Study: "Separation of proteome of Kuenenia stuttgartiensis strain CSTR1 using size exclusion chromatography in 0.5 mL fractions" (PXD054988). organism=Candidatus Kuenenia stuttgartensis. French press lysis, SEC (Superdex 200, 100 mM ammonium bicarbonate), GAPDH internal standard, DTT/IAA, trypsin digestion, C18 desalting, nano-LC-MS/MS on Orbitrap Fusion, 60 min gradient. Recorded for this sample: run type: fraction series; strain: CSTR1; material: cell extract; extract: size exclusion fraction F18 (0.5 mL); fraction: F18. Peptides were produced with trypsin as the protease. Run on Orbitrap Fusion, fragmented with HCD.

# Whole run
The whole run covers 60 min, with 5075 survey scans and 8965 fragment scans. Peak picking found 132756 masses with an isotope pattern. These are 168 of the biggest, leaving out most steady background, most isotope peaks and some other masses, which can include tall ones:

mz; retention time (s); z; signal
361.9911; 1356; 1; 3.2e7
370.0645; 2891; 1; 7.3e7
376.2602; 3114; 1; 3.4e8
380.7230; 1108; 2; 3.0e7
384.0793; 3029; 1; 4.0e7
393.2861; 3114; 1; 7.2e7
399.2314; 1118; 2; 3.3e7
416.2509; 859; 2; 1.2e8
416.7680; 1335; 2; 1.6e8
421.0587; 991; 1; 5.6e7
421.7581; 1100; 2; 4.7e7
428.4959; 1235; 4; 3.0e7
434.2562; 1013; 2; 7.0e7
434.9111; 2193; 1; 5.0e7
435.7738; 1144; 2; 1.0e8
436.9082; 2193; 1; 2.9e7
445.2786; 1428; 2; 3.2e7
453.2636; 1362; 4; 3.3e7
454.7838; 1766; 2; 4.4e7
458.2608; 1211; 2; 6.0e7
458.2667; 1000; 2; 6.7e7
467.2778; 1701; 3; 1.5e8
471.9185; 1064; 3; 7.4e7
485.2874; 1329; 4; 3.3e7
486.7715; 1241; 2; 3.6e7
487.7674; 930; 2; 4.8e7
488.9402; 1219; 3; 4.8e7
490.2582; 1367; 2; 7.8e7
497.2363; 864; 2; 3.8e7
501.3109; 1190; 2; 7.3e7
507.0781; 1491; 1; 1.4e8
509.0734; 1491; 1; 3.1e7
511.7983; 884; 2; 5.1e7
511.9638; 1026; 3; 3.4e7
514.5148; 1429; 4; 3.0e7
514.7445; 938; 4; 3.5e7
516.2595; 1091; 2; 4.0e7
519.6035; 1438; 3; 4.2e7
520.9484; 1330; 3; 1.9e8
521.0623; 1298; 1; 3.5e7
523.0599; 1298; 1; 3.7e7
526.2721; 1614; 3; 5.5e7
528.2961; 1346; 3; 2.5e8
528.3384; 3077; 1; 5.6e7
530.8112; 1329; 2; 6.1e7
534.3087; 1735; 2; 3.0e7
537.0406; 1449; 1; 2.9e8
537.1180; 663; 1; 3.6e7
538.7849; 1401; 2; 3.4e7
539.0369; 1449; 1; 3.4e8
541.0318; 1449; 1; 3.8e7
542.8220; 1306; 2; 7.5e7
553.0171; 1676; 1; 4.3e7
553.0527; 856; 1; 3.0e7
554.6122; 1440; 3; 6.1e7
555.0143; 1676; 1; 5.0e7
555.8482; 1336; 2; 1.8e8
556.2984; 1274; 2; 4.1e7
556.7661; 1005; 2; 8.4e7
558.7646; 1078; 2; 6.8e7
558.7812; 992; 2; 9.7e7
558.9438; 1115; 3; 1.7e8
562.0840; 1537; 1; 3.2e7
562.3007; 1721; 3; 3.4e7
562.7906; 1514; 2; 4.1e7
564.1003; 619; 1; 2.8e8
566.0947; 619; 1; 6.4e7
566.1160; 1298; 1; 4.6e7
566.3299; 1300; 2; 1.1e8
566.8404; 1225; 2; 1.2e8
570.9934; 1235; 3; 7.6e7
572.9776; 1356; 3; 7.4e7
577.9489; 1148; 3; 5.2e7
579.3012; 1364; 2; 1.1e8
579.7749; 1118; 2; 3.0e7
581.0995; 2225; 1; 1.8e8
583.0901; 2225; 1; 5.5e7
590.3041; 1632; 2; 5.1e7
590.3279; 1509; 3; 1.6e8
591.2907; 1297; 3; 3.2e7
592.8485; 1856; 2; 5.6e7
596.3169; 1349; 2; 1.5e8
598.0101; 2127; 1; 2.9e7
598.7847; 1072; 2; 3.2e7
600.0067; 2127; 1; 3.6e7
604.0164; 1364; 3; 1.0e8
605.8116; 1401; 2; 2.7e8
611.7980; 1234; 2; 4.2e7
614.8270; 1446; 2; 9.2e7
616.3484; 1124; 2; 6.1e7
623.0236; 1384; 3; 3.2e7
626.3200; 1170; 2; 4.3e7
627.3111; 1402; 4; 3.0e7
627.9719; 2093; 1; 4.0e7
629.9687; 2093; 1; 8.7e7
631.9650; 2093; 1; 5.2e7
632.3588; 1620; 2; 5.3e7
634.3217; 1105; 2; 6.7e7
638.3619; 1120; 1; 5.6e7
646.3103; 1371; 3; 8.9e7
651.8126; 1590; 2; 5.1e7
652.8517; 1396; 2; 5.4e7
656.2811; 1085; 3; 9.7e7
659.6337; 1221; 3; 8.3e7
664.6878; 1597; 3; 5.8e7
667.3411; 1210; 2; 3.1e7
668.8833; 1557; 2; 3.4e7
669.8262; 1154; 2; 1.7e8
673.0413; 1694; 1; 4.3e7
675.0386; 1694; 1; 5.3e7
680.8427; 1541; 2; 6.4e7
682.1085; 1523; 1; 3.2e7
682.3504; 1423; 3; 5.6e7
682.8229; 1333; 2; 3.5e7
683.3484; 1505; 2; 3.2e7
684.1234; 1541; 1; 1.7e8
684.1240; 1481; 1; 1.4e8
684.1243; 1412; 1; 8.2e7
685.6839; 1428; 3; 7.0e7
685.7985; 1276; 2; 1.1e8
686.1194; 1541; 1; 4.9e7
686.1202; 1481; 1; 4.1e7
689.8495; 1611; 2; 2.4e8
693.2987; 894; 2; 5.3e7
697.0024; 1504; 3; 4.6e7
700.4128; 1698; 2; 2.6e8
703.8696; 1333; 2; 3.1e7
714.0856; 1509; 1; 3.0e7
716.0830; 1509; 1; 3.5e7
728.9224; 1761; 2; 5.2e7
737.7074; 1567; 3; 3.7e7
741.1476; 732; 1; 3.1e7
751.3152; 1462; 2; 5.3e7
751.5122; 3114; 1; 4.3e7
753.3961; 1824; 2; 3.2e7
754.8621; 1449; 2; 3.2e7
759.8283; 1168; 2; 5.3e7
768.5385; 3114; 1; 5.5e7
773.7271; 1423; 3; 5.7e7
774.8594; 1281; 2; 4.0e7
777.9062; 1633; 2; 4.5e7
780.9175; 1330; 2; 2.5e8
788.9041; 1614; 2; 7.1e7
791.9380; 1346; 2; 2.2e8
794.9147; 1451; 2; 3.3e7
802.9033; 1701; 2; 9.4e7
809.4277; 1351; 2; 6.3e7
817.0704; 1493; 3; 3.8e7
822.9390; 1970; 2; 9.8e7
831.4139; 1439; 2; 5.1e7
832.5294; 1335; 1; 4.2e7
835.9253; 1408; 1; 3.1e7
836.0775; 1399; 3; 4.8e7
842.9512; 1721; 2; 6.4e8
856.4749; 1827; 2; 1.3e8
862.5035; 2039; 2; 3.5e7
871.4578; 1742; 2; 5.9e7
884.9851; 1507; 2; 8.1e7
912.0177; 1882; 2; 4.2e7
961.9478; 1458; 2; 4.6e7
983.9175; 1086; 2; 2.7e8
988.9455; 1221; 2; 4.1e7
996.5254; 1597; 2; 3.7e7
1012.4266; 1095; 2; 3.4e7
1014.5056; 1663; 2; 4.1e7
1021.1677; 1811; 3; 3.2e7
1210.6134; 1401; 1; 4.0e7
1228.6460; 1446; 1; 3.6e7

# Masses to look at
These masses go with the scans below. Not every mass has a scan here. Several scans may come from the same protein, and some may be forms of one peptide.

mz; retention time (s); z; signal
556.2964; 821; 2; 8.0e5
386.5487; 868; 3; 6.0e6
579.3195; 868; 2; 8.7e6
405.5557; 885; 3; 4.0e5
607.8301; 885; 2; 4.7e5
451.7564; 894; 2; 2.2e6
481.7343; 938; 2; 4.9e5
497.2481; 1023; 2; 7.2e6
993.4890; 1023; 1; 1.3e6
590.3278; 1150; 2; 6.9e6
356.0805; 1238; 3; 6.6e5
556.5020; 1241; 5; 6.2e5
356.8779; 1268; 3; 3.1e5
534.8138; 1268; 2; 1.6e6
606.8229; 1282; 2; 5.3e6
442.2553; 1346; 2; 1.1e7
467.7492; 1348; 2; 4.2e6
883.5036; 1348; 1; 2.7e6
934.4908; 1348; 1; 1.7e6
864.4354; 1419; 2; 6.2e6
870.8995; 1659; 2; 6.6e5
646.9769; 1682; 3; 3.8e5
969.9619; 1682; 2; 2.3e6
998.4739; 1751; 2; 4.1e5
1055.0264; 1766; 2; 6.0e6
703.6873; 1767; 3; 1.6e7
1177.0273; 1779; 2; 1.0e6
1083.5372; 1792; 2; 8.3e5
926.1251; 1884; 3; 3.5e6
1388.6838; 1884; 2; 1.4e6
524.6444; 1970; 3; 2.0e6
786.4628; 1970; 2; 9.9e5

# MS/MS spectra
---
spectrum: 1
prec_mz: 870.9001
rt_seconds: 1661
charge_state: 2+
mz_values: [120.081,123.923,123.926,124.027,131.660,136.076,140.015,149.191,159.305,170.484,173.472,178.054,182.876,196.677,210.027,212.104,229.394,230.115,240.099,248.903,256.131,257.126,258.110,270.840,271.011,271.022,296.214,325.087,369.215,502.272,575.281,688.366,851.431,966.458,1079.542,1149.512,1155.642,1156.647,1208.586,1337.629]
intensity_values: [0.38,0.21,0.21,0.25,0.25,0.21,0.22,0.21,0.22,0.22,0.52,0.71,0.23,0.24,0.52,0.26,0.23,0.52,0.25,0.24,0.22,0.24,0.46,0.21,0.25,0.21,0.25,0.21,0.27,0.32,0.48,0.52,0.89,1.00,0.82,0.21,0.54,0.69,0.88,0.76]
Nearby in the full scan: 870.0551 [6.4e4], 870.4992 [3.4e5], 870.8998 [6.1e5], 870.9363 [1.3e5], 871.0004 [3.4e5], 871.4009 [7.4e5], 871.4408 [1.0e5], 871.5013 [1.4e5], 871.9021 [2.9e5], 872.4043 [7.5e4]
Identified fragments:
y5 575.281
y6 688.366
y7 851.431
y8 966.458
y9 1079.542
y10 1208.586
y11 1337.629
b3-H2O 258.110
int TQ-H2O 212.104
int TQ 230.115
Y immonium 136.076
Interpretation: SSTQEELDYLRDDLG
Probability: 99%

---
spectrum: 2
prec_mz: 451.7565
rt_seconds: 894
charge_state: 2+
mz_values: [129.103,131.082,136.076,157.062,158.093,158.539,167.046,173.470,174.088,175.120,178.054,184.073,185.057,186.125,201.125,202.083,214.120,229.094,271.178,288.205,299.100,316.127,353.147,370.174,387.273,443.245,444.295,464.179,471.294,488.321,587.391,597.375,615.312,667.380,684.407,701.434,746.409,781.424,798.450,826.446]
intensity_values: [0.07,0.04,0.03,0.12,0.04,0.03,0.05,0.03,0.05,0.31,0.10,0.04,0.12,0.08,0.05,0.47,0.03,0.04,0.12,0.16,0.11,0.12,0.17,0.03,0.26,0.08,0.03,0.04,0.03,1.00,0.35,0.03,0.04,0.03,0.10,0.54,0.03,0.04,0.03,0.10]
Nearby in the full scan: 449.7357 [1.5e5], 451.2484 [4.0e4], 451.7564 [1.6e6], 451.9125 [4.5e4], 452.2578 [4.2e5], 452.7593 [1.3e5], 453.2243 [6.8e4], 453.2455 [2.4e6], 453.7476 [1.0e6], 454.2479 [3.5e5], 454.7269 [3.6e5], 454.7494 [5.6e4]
Identified fragments:
y1 175.120
y2 288.205
y3 387.273
y4 488.321
y5 587.391
y6 701.434
b2 202.083
b3 316.127
b6 615.312
y1-NH3 158.093
y2-NH3 271.178
y4-NH3 471.294
y6-NH3 684.407
y7-NH3 798.450
b2-H2O 184.073
b2-NH3 185.057
b3-NH3 299.100
a2 174.088
precursor-NH3++ 443.245
int NV-CO 186.125
int VT 201.125
int NV 214.120
int NN 229.094
Interpretation: SNNVTVIR
Probability: 99%

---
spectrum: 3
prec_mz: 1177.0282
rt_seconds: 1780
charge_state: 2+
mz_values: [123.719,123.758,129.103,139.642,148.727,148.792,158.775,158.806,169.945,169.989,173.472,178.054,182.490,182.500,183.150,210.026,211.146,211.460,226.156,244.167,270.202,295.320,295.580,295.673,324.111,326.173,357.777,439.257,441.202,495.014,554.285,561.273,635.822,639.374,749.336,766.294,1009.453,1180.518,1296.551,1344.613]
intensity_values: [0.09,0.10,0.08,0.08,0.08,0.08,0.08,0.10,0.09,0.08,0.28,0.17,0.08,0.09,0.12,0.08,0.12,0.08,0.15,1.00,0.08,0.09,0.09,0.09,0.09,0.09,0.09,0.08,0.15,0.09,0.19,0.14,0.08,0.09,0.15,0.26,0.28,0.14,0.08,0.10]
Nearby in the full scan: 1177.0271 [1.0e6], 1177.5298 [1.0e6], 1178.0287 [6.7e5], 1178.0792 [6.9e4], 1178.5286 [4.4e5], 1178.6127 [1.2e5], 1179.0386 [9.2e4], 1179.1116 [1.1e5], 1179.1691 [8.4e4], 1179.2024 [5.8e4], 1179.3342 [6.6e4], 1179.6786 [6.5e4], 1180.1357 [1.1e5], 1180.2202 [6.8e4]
Identified fragments:
y2 244.167
y5 561.273
y7 749.336
y9 1009.453
y11 1180.518
b2 211.146
b4 439.257
b5 554.285
b12 1344.613
y1-H2O 129.103
y2-H2O 226.156
a2 183.150
int PLD 326.173
int PLDD 441.202
Interpretation: LPLDDLNNYDGNPYGMAMDPK
Probability: 90%

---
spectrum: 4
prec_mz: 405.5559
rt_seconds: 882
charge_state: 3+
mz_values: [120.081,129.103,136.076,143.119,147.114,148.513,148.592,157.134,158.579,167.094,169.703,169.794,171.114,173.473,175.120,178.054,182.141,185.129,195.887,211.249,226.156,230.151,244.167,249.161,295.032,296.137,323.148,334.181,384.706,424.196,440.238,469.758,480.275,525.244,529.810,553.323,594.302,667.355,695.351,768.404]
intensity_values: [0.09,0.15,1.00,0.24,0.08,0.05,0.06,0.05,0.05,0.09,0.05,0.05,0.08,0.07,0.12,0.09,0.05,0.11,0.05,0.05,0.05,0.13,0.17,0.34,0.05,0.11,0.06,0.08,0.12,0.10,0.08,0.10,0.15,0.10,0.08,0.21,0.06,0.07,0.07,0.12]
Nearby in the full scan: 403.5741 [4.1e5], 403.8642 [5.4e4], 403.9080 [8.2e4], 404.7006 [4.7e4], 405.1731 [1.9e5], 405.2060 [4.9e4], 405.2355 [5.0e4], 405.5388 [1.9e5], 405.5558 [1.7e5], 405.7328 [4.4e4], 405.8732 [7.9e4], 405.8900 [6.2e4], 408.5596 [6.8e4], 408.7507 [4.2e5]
Identified fragments:
y1 147.114
y2 244.167
y5 667.355
y5++ 334.181
y6 768.404
y6++ 384.706
y8++ 469.758
y1-H2O 129.103
y2-H2O 226.156
a2 249.161
int AV-CO 143.119
int IA-CO 157.134
int AV 171.114
int IA 185.129
int TH(+57.02) 296.137
int H(+57.02)Q 323.148
int TH(+57.02)Q 424.196
int TH(+57.02)QT 525.244
Y immonium 136.076
Interpretation: YIAVTH(+57.02)QTPK
Probability: 70%

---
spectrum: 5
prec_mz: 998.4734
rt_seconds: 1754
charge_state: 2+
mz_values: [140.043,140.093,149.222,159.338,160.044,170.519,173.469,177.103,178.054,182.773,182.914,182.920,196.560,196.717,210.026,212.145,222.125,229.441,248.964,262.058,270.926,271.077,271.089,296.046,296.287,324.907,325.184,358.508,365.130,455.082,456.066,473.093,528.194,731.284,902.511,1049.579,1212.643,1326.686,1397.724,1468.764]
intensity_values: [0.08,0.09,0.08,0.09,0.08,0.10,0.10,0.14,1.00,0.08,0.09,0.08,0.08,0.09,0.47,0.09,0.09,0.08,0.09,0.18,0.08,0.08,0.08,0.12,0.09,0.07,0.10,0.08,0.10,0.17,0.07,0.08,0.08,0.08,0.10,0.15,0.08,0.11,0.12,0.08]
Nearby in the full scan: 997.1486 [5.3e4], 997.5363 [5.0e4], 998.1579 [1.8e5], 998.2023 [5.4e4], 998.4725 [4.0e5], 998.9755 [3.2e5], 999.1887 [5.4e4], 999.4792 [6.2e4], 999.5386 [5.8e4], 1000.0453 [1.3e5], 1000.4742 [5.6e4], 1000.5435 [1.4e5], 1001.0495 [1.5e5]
Identified fragments:
y8 902.511
y9 1049.579
y10 1212.643
y11 1326.686
y12 1397.724
y13 1468.764
b2 365.130
b3 528.194
a1 177.103
Interpretation: (+57.02)-FC(+57.02)YAANYFSNNVTVIR
Probability: 40%

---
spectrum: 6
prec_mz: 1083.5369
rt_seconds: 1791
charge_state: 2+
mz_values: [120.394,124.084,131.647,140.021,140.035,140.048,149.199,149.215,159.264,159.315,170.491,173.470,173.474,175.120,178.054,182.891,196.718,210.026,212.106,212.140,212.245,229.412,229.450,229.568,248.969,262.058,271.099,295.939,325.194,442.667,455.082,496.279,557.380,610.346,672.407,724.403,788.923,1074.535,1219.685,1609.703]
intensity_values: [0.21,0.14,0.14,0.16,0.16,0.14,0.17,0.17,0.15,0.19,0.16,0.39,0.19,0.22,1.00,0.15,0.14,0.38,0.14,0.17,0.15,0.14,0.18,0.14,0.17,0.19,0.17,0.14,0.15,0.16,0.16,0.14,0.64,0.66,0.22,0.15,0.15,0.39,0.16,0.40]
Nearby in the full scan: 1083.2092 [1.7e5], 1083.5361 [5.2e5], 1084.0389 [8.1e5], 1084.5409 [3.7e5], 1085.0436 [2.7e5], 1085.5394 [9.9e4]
Identified fragments: no assignments
Interpretation: no peptide assigned

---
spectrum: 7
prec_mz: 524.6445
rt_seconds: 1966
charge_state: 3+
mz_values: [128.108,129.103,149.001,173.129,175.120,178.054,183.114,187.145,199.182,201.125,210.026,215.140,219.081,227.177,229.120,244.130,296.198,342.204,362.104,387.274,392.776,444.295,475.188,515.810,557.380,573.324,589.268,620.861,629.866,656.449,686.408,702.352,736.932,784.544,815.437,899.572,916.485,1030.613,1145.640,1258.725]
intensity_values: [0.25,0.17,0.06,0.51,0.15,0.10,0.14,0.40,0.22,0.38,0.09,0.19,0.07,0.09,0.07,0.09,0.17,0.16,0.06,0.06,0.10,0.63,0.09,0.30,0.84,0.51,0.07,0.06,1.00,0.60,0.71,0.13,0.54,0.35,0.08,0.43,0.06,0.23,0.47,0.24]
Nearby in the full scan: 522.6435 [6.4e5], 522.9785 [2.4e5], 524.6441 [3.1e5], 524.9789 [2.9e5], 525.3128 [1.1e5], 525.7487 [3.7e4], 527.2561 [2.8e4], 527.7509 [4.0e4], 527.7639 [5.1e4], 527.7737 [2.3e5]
Identified fragments:
y1 175.120
y3 387.274
y4 444.295
y5 557.380
y6 656.449
y7 784.544
y7++ 392.776
y8 899.572
y9 1030.613
y9++ 515.810
y10 1145.640
y10++ 573.324
y11 1258.725
y11++ 629.866
y12++ 686.408
y13++ 736.932
b2 201.125
b8 916.485
y11-H2O++ 620.861
b2-H2O 183.114
b3-H2O 296.198
a2 173.129
int TI-CO 187.145
int IL-CO 199.182
int TI 215.140
int IL 227.177
int LD 229.120
int DK 244.130
int ILD 342.204
int DMD 362.104
int LDMD 475.188
Interpretation: VTILDMDKVLGLVR
Probability: 99%

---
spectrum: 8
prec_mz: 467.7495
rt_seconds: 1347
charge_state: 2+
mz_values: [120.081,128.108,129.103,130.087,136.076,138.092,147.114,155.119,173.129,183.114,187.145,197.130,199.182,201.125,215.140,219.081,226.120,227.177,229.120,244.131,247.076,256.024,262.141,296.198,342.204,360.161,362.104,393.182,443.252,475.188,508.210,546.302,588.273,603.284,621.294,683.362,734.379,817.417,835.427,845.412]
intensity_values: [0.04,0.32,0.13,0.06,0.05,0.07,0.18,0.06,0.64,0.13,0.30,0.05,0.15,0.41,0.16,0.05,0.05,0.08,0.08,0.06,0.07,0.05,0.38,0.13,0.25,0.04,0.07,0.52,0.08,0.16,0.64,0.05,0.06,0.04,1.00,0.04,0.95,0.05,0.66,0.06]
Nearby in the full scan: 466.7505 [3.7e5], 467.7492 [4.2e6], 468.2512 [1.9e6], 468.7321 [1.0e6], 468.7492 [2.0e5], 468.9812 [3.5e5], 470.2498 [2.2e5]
Against scan 7, this peptide measures about 637.43 Da lighter. The peaks in common include scan 7's b2. Moved by the same mass: scan 7's y7 to 147.114 (y1 here), y8 to 262.141 (y2 here), y9 to 393.182 (y3 here), y10 to 508.210 (y4 here), y11 to 621.294 (y5 here).
Identified fragments:
y1 147.114
y2 262.141
y3 393.182
y4 508.210
y5 621.294
y6 734.379
y7 835.427
b2 201.125
y1-H2O 129.103
y1-NH3 130.087
y2-H2O 244.131
y5-H2O 603.284
y7-H2O 817.417
b2-H2O 183.114
b3-H2O 296.198
a2 173.129
int TI-CO 187.145
int TI-H2O 197.130
int IL-CO 199.182
int TI 215.140
int DM-CO 219.081
int IL 227.177
int LD 229.120
int DM 247.076
int ILD 342.204
int LDM 360.161
int DMD 362.104
int TILD 443.252
int LDMD 475.188
Interpretation: VTILDMDK
Probability: 99%

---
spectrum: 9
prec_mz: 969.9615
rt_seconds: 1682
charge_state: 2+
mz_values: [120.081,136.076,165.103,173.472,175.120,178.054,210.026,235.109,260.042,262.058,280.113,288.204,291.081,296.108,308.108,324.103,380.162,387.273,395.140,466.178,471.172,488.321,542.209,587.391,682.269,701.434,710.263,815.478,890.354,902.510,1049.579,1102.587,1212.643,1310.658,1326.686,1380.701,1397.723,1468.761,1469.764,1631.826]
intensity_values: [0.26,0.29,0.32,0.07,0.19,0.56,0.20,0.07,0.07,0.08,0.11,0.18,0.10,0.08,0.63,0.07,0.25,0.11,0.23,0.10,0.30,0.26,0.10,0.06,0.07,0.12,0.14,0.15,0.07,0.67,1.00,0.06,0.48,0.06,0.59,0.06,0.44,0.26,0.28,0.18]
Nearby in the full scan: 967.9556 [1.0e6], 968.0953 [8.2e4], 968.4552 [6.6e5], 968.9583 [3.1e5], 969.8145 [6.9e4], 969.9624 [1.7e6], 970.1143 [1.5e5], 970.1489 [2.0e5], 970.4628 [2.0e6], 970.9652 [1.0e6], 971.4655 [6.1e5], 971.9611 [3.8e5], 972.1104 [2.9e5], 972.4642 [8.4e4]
Compared with scan 2, this peptide measures about 1036.41 Da heavier. Recurring here: that scan's y1, y2, y3, y4, y5 and y6.
Identified fragments:
y1 175.120
y2 288.204
y3 387.273
y4 488.321
y5 587.391
y6 701.434
y7 815.478
y8 902.510
y9 1049.579
y10 1212.643
y11 1326.686
y12 1397.723
y13 1468.761
y14 1631.826
b2 308.108
b3 471.172
b4 542.209
b7 890.354
y12-NH3 1380.701
b6-NH3 710.263
a2 280.113
int YA 235.109
int C(+57.02)Y-CO 296.108
int C(+57.02)Y 324.103
int C(+57.02)YA 395.140
int C(+57.02)YAA 466.178
F immonium 120.081
Y immonium 136.076
y13 isotope 1469.764
Interpretation: FC(+57.02)YAANYFSNNVTVIR
Probability: 99%

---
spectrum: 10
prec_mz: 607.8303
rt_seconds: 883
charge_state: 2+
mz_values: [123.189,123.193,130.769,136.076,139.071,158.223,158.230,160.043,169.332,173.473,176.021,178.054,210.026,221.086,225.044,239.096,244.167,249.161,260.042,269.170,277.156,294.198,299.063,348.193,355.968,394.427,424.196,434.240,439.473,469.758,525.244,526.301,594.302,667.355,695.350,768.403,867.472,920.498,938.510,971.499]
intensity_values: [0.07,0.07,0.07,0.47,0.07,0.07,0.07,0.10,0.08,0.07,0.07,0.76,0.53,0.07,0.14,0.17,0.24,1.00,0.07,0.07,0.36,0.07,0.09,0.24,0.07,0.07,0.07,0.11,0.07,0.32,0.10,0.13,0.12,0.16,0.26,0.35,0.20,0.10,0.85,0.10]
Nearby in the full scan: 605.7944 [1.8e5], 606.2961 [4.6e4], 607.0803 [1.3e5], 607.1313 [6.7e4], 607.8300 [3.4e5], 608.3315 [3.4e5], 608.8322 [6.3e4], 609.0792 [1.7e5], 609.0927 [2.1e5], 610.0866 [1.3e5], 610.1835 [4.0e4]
Identified fragments:
y2 244.167
y5 667.355
y6 768.403
y7 867.472
y7++ 434.240
y8 938.510
y8++ 469.758
y9++ 526.301
b2 277.156
b3 348.193
b8 971.499
y8-H2O 920.498
a2 249.161
int TH(+57.02)Q 424.196
int TH(+57.02)QT 525.244
Y immonium 136.076
Interpretation: YIAVTH(+57.02)QTPK
Probability: 70%

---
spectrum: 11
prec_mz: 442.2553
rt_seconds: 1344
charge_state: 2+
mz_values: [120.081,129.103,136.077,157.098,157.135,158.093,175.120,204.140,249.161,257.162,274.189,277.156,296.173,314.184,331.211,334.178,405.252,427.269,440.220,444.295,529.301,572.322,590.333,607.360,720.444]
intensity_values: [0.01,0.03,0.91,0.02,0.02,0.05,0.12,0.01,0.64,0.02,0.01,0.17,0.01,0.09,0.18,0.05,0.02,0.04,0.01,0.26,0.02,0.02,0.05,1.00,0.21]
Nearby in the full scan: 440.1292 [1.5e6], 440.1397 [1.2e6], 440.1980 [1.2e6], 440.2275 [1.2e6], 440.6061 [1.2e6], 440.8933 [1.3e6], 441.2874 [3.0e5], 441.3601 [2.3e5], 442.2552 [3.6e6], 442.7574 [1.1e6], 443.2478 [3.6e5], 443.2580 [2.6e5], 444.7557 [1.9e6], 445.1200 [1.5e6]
Identified fragments:
y1 175.120
y2 274.189
y3 331.211
y4 444.295
y5 607.360
y6 720.444
b2 277.156
b3 440.220
y1-NH3 158.093
y2-NH3 257.162
y3-NH3 314.184
y4-NH3 427.269
y5-NH3 590.333
a2 249.161
int GV-CO 129.103
int GV 157.098
int YIG 334.178
Y immonium 136.077
Interpretation: YLYIGVR
Probability: 99%

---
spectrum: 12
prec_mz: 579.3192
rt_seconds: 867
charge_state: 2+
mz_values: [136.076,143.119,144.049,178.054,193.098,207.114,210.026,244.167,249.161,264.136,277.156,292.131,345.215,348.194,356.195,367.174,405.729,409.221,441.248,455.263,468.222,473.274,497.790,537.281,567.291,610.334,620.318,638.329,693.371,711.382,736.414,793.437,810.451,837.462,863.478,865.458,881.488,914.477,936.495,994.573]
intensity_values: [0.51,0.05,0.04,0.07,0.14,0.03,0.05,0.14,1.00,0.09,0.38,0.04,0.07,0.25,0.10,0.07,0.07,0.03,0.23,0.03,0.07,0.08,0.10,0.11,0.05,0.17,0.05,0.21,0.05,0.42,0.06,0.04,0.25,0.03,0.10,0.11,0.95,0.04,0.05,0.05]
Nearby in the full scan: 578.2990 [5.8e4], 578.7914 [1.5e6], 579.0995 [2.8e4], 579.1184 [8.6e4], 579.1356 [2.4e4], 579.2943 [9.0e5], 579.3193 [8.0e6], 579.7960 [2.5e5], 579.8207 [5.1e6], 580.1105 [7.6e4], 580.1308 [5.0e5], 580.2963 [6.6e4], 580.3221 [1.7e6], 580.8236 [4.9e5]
Identified fragments:
y2 244.167
y3 345.215
y4 473.274
y5 610.334
y6 711.382
y6++ 356.195
y7 810.451
y7++ 405.729
y8 881.488
y8++ 441.248
y9 994.573
y9++ 497.790
b2 277.156
b3 348.194
b8 914.477
y4-H2O 455.263
y6-H2O 693.371
y8-H2O 863.478
a2 249.161
int THQ 367.174
int AVTH 409.221
int THQT 468.222
Y immonium 136.076
Interpretation: YIAVTHQTPK
Probability: 99%

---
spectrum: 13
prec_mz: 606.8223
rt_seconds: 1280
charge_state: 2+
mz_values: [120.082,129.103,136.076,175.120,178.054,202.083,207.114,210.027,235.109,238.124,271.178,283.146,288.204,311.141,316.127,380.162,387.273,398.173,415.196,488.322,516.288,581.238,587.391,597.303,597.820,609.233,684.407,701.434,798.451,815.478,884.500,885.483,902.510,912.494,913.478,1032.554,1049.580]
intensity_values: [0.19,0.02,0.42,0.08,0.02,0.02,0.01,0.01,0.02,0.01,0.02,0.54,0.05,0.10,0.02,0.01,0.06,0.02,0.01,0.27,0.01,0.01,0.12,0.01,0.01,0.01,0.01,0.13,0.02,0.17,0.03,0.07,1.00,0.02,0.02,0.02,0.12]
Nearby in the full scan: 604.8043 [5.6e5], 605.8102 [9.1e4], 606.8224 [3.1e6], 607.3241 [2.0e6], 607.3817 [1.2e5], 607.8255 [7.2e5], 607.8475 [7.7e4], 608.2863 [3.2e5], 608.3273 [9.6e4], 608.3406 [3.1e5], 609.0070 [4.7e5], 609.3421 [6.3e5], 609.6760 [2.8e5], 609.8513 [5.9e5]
Compared with scan 2, the neutral mass is about 310.13 Da heavier. The peaks in common include scan 2's y1, y2, y3, y4, y5 and y6.
Identified fragments:
y1 175.120
y2 288.204
y3 387.273
y4 488.322
y5 587.391
y6 701.434
y7 815.478
y8 902.510
y9 1049.580
b2 311.141
b3 398.173
y2-NH3 271.178
y6-NH3 684.407
y7-NH3 798.451
y8-H2O 884.500
y8-NH3 885.483
y9-NH3 1032.554
y9-H2O++ 516.288
b3-H2O 380.162
b5-NH3 609.233
a2 283.146
precursor-H2O++ 597.820
int SN 202.083
int FS-CO 207.114
int FS 235.109
int SNN 316.127
int SNNV 415.196
F immonium 120.082
Y immonium 136.076
Interpretation: YFSNNVTVIR
Probability: 99%

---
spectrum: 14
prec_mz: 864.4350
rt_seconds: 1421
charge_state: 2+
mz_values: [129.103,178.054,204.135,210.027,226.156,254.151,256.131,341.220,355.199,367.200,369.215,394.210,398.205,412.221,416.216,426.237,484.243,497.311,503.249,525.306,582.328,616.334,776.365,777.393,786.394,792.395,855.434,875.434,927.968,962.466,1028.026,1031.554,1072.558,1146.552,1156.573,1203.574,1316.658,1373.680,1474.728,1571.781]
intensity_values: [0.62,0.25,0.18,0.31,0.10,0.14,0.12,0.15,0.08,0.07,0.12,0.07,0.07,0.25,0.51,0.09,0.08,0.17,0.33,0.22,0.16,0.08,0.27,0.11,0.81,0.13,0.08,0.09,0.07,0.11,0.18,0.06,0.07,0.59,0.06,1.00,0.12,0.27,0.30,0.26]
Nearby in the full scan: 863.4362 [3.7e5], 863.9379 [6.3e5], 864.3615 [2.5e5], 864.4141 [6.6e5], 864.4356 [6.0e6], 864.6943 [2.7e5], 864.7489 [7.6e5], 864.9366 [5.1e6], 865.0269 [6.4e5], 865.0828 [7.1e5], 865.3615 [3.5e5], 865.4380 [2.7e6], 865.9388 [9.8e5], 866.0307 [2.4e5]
Identified fragments:
y2 204.135
y4 416.216
y5 503.249
y6 616.334
y7 776.365
y8 875.434
y9 962.466
y11 1146.552
y12 1203.574
y13 1316.658
y14 1373.680
y15 1474.728
y16 1571.781
y16++ 786.394
b2 254.151
b3 355.199
b4 412.221
b5 525.306
b6 582.328
y4-H2O 398.205
y16-H2O++ 777.393
b4-H2O 394.210
a1 129.103
a2 226.156
a5 497.311
precursor-H2O++ 855.434
int PTG 256.131
int PTGL 369.215
int PTGLG 426.237
Interpretation: (+57.02)-VPTGLGPSSVC(+57.02)LSPDGK
Probability: 85%

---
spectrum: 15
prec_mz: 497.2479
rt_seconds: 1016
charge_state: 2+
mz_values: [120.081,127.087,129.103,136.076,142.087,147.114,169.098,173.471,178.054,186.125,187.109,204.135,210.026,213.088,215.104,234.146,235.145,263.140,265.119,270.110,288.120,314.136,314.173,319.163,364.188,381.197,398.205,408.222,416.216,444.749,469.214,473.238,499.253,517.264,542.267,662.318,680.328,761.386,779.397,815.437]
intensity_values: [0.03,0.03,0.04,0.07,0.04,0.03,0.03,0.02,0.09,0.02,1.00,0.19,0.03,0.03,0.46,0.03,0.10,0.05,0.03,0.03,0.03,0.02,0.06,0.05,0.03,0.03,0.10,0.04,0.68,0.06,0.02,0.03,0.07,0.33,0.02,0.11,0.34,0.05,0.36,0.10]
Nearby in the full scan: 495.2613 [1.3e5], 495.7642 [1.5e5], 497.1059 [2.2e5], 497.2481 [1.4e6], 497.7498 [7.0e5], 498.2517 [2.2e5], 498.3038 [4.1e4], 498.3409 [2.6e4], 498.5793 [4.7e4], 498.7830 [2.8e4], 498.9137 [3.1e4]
Identified fragments:
y1 147.114
y2 204.135
y3 319.163
y4 416.216
y5 517.264
y6 680.328
y7 779.397
b2 215.104
b3 314.173
y1-H2O 129.103
y2-H2O 186.125
y4-H2O 398.205
y5-H2O 499.253
y6-H2O 662.318
y7-H2O 761.386
y7-H2O++ 381.197
a2 187.109
int PD 213.088
int VY-CO 235.145
int VY 263.140
int YT 265.119
int PDG 270.110
int TPD 314.136
int VYT 364.188
Y immonium 136.076
Interpretation: DVVYTPDGK
Probability: 99%

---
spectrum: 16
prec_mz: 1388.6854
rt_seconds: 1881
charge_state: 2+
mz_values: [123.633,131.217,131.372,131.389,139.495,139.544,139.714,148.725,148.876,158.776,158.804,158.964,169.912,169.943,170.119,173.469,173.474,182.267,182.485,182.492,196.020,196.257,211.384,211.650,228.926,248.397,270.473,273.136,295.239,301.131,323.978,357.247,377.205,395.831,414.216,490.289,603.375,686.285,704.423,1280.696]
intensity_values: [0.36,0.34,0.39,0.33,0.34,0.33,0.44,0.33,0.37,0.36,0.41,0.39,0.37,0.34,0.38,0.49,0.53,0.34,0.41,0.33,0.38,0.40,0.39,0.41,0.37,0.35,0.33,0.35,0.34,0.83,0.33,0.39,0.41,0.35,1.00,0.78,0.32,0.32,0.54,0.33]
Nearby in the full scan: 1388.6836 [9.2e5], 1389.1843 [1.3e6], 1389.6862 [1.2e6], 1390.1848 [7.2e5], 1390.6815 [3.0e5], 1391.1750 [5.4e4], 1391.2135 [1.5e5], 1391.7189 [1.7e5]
Identified fragments:
y3 377.205
y4 490.289
y5 603.375
y6 704.423
b2 301.131
b3 414.216
a2 273.136
int PVC(+57.02)EAE 686.285
Interpretation: NWLPVC(+57.02)EAENGQVFTNNVTIIETK
Probability: 90%

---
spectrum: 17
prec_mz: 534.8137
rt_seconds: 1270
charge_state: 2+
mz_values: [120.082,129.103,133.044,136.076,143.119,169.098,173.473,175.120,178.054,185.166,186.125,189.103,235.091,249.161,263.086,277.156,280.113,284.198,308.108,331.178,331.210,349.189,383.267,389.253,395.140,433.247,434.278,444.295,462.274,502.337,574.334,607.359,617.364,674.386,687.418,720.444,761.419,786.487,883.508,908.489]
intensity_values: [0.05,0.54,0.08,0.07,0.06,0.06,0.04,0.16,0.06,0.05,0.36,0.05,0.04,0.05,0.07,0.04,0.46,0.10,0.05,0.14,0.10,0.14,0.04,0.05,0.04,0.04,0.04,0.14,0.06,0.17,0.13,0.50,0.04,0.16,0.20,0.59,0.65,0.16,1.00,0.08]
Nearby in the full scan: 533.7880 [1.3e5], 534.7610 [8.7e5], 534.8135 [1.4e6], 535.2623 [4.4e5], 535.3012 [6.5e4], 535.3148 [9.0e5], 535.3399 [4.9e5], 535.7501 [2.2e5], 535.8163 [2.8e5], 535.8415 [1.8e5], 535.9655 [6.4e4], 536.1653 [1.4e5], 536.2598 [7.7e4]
Relative to scan 11, the neutral mass is about 185.12 Da heavier. Shared peaks include scan 11's y1, y3, y4, y5 and y6. Shifted by that mass: scan 11's b2 to 462.274 (b4 here).
Identified fragments:
y1 175.120
y3 331.210
y4 444.295
y5 607.359
y6 720.444
y7 883.508
b2 186.125
b3 349.189
b4 462.274
b2-NH3 169.098
b3-H2O 331.178
a4 434.278
int YL-CO 249.161
int YL 277.156
int YIGV 433.247
Y immonium 136.076
Interpretation: GKYLYIGVR
Probability: 99%
Probably co-isolated: C(+57.02)FSGDITIR, charge 2, m/z 534.76; its peaks: b2 308.108, y3 389.253, b3 395.140, y4 502.337, y5 617.364, y6 674.386, y7 761.419, y8 908.489

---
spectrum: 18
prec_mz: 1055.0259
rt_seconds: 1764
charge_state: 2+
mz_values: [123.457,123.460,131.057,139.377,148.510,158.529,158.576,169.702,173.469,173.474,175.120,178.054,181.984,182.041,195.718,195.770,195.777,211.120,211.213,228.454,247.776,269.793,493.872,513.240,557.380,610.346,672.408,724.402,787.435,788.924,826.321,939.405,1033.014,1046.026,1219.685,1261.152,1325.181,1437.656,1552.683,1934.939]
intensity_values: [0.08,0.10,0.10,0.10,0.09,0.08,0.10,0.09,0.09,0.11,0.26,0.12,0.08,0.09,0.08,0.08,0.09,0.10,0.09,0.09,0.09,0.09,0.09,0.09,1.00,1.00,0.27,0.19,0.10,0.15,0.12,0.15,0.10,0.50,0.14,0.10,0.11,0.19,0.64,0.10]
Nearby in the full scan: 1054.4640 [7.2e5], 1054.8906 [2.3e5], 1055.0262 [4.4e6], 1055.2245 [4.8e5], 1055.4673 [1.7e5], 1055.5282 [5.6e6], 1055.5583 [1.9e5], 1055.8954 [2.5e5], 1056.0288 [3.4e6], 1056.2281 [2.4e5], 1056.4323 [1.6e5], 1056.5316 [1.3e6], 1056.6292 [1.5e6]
Identified fragments:
y1 175.120
y5 557.380
y6 672.408
y7 787.435
y10 1219.685
y10++ 610.346
y12++ 724.402
y13++ 788.924
b12 1437.656
b13 1552.683
b17 1934.939
precursor-H2O++ 1046.026
Interpretation: SSTQEELDYLRDDLGLVR
Probability: 90%

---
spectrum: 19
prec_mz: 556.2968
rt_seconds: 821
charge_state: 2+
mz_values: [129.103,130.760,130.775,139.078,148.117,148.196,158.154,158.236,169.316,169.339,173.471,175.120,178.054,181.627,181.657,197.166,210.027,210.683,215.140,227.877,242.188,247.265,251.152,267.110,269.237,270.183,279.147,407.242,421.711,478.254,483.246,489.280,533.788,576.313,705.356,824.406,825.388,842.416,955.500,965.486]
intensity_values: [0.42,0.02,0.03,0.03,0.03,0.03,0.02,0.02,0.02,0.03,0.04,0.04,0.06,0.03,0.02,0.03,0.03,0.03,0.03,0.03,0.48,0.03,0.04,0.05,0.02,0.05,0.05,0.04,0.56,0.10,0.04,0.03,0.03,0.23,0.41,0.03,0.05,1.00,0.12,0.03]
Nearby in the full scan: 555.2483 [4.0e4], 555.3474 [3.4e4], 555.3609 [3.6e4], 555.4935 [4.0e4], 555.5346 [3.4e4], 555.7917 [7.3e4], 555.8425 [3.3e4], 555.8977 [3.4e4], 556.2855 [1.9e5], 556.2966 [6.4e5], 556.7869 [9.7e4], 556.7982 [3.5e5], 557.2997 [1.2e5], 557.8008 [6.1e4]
Identified fragments:
y1 175.120
y4 489.280
y5 576.313
y6 705.356
y7 842.416
y7++ 421.711
y8 955.500
y8++ 478.254
b2 270.183
b3 407.242
y7-NH3 825.388
a1 129.103
a2 242.188
int IH 251.152
int HE 267.110
Interpretation: (+57.02)-VIHESSNLR
Probability: 80%

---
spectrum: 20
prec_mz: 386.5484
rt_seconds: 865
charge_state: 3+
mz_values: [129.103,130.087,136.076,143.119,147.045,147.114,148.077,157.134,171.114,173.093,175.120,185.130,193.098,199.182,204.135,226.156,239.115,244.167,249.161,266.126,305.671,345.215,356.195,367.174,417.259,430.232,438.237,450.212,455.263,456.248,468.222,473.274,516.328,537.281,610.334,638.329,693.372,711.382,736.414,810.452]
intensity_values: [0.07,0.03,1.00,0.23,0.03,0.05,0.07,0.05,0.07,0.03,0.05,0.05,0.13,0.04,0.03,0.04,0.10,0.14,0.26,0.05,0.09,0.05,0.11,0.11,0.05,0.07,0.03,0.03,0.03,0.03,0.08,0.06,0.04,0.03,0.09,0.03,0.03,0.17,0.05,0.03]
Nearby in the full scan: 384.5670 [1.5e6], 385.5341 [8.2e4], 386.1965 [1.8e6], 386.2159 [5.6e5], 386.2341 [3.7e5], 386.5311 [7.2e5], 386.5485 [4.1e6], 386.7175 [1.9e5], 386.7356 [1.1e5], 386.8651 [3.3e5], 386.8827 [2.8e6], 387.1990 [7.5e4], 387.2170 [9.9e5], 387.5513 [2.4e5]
The same neutral mass as scan 12, in a different charge state and at about the same time. Shared peaks include scan 12's y2, y3, y4, y5, y6, y6++ and y7.
Identified fragments:
y1 147.114
y2 244.167
y3 345.215
y4 473.274
y5 610.334
y5++ 305.671
y6 711.382
y6++ 356.195
y7 810.452
y1-H2O 129.103
y1-NH3 130.087
y2-H2O 226.156
y4-H2O 455.263
y4-NH3 456.248
y6-H2O 693.372
a2 249.161
int AV-CO 143.119
int IA-CO 157.134
int AV 171.114
int IA 185.130
int TH 239.115
int HQ 266.126
int THQ 367.174
int THQT 468.222
Y immonium 136.076
Interpretation: YIAVTHQTPK
Probability: 99%

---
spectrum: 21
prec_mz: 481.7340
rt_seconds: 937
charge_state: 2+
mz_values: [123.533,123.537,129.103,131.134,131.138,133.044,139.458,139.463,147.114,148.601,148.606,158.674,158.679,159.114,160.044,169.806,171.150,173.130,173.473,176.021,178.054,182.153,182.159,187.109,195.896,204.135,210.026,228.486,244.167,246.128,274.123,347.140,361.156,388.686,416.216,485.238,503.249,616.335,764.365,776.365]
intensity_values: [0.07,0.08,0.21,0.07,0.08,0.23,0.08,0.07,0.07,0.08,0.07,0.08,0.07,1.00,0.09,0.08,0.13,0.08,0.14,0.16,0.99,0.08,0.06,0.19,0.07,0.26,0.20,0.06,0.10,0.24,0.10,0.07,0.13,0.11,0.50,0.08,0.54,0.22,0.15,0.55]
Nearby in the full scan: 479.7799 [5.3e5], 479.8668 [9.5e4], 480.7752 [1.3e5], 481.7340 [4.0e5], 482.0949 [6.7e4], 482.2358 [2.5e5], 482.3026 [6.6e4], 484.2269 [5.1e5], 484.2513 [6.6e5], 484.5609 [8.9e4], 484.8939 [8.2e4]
Compared with scan 14, the neutral mass is about 765.40 Da lighter. The peaks in common include scan 14's y2, y4, y5, y6 and y7.
Identified fragments:
y1 147.114
y2 204.135
y4 416.216
y5 503.249
y6 616.335
y7 776.365
y7++ 388.686
b2 187.109
b3 347.140
y1-H2O 129.103
y5-H2O 485.238
a2 159.114
int C(+57.02)L-CO 246.128
int C(+57.02)L 274.123
int C(+57.02)LS 361.156
C(cam) immonium 133.044
Interpretation: SVC(+57.02)LSPDGK
Probability: 99%

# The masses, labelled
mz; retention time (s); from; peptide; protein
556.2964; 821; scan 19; (+57.02)-VIHESSNLR (uncertain); kuste2859, if the peptide is right
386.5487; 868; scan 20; YIAVTHQTPK; kuste2859
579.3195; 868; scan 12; YIAVTHQTPK; kuste2859
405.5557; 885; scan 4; YIAVTH(+57.02)QTPK (uncertain); kuste2859, if the peptide is right
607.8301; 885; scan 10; YIAVTH(+57.02)QTPK (uncertain); kuste2859, if the peptide is right
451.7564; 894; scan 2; SNNVTVIR; kuste2859
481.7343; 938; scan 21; SVC(+57.02)LSPDGK; kuste2859
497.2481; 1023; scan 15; DVVYTPDGK; kuste2859
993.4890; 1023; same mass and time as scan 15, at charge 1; DVVYTPDGK; kuste2859
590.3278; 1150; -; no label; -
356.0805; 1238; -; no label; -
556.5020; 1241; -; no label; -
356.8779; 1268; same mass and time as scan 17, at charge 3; GKYLYIGVR; kuste2859
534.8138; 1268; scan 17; GKYLYIGVR; kuste2859
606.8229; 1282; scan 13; YFSNNVTVIR; kuste2859
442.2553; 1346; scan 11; YLYIGVR; kuste2859
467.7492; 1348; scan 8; VTILDMDK; kuste2859
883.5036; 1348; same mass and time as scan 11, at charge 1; YLYIGVR; kuste2859
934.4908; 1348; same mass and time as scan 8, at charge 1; VTILDMDK; kuste2859
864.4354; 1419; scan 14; (+57.02)-VPTGLGPSSVC(+57.02)LSPDGK; kuste2859
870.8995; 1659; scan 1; SSTQEELDYLRDDLG; kuste2859
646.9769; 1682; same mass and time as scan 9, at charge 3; FC(+57.02)YAANYFSNNVTVIR; kuste2859
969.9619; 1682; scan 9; FC(+57.02)YAANYFSNNVTVIR; kuste2859
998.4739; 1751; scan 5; (+57.02)-FC(+57.02)YAANYFSNNVTVIR (only a guess); kuste2859, if the peptide is right
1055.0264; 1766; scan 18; SSTQEELDYLRDDLGLVR; kuste2859
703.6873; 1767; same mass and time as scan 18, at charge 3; SSTQEELDYLRDDLGLVR; kuste2859
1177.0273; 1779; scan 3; LPLDDLNNYDGNPYGMAMDPK; kuste2859
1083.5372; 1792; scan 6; no label; -
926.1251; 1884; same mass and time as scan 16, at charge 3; NWLPVC(+57.02)EAENGQVFTNNVTIIETK; kuste2859
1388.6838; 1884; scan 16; NWLPVC(+57.02)EAENGQVFTNNVTIIETK; kuste2859
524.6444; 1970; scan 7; VTILDMDKVLGLVR; kuste2859
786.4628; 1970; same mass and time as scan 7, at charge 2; VTILDMDKVLGLVR; kuste2859

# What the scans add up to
- Scans 1, 2, 3, 7, 8, 9, 11, 12, 13, 14, 15, 16, 17, 18, 20 and 21: 15 peptides of Hydrazine synthase subunit beta (kuste2859, Q1Q0T4, Kuenenia stuttgartiensis). These scans cover residues 228-270, 278-307, 312-343 and 350-382 of its 386 residues. Scans 4, 5, 10 and 19 may belong here too.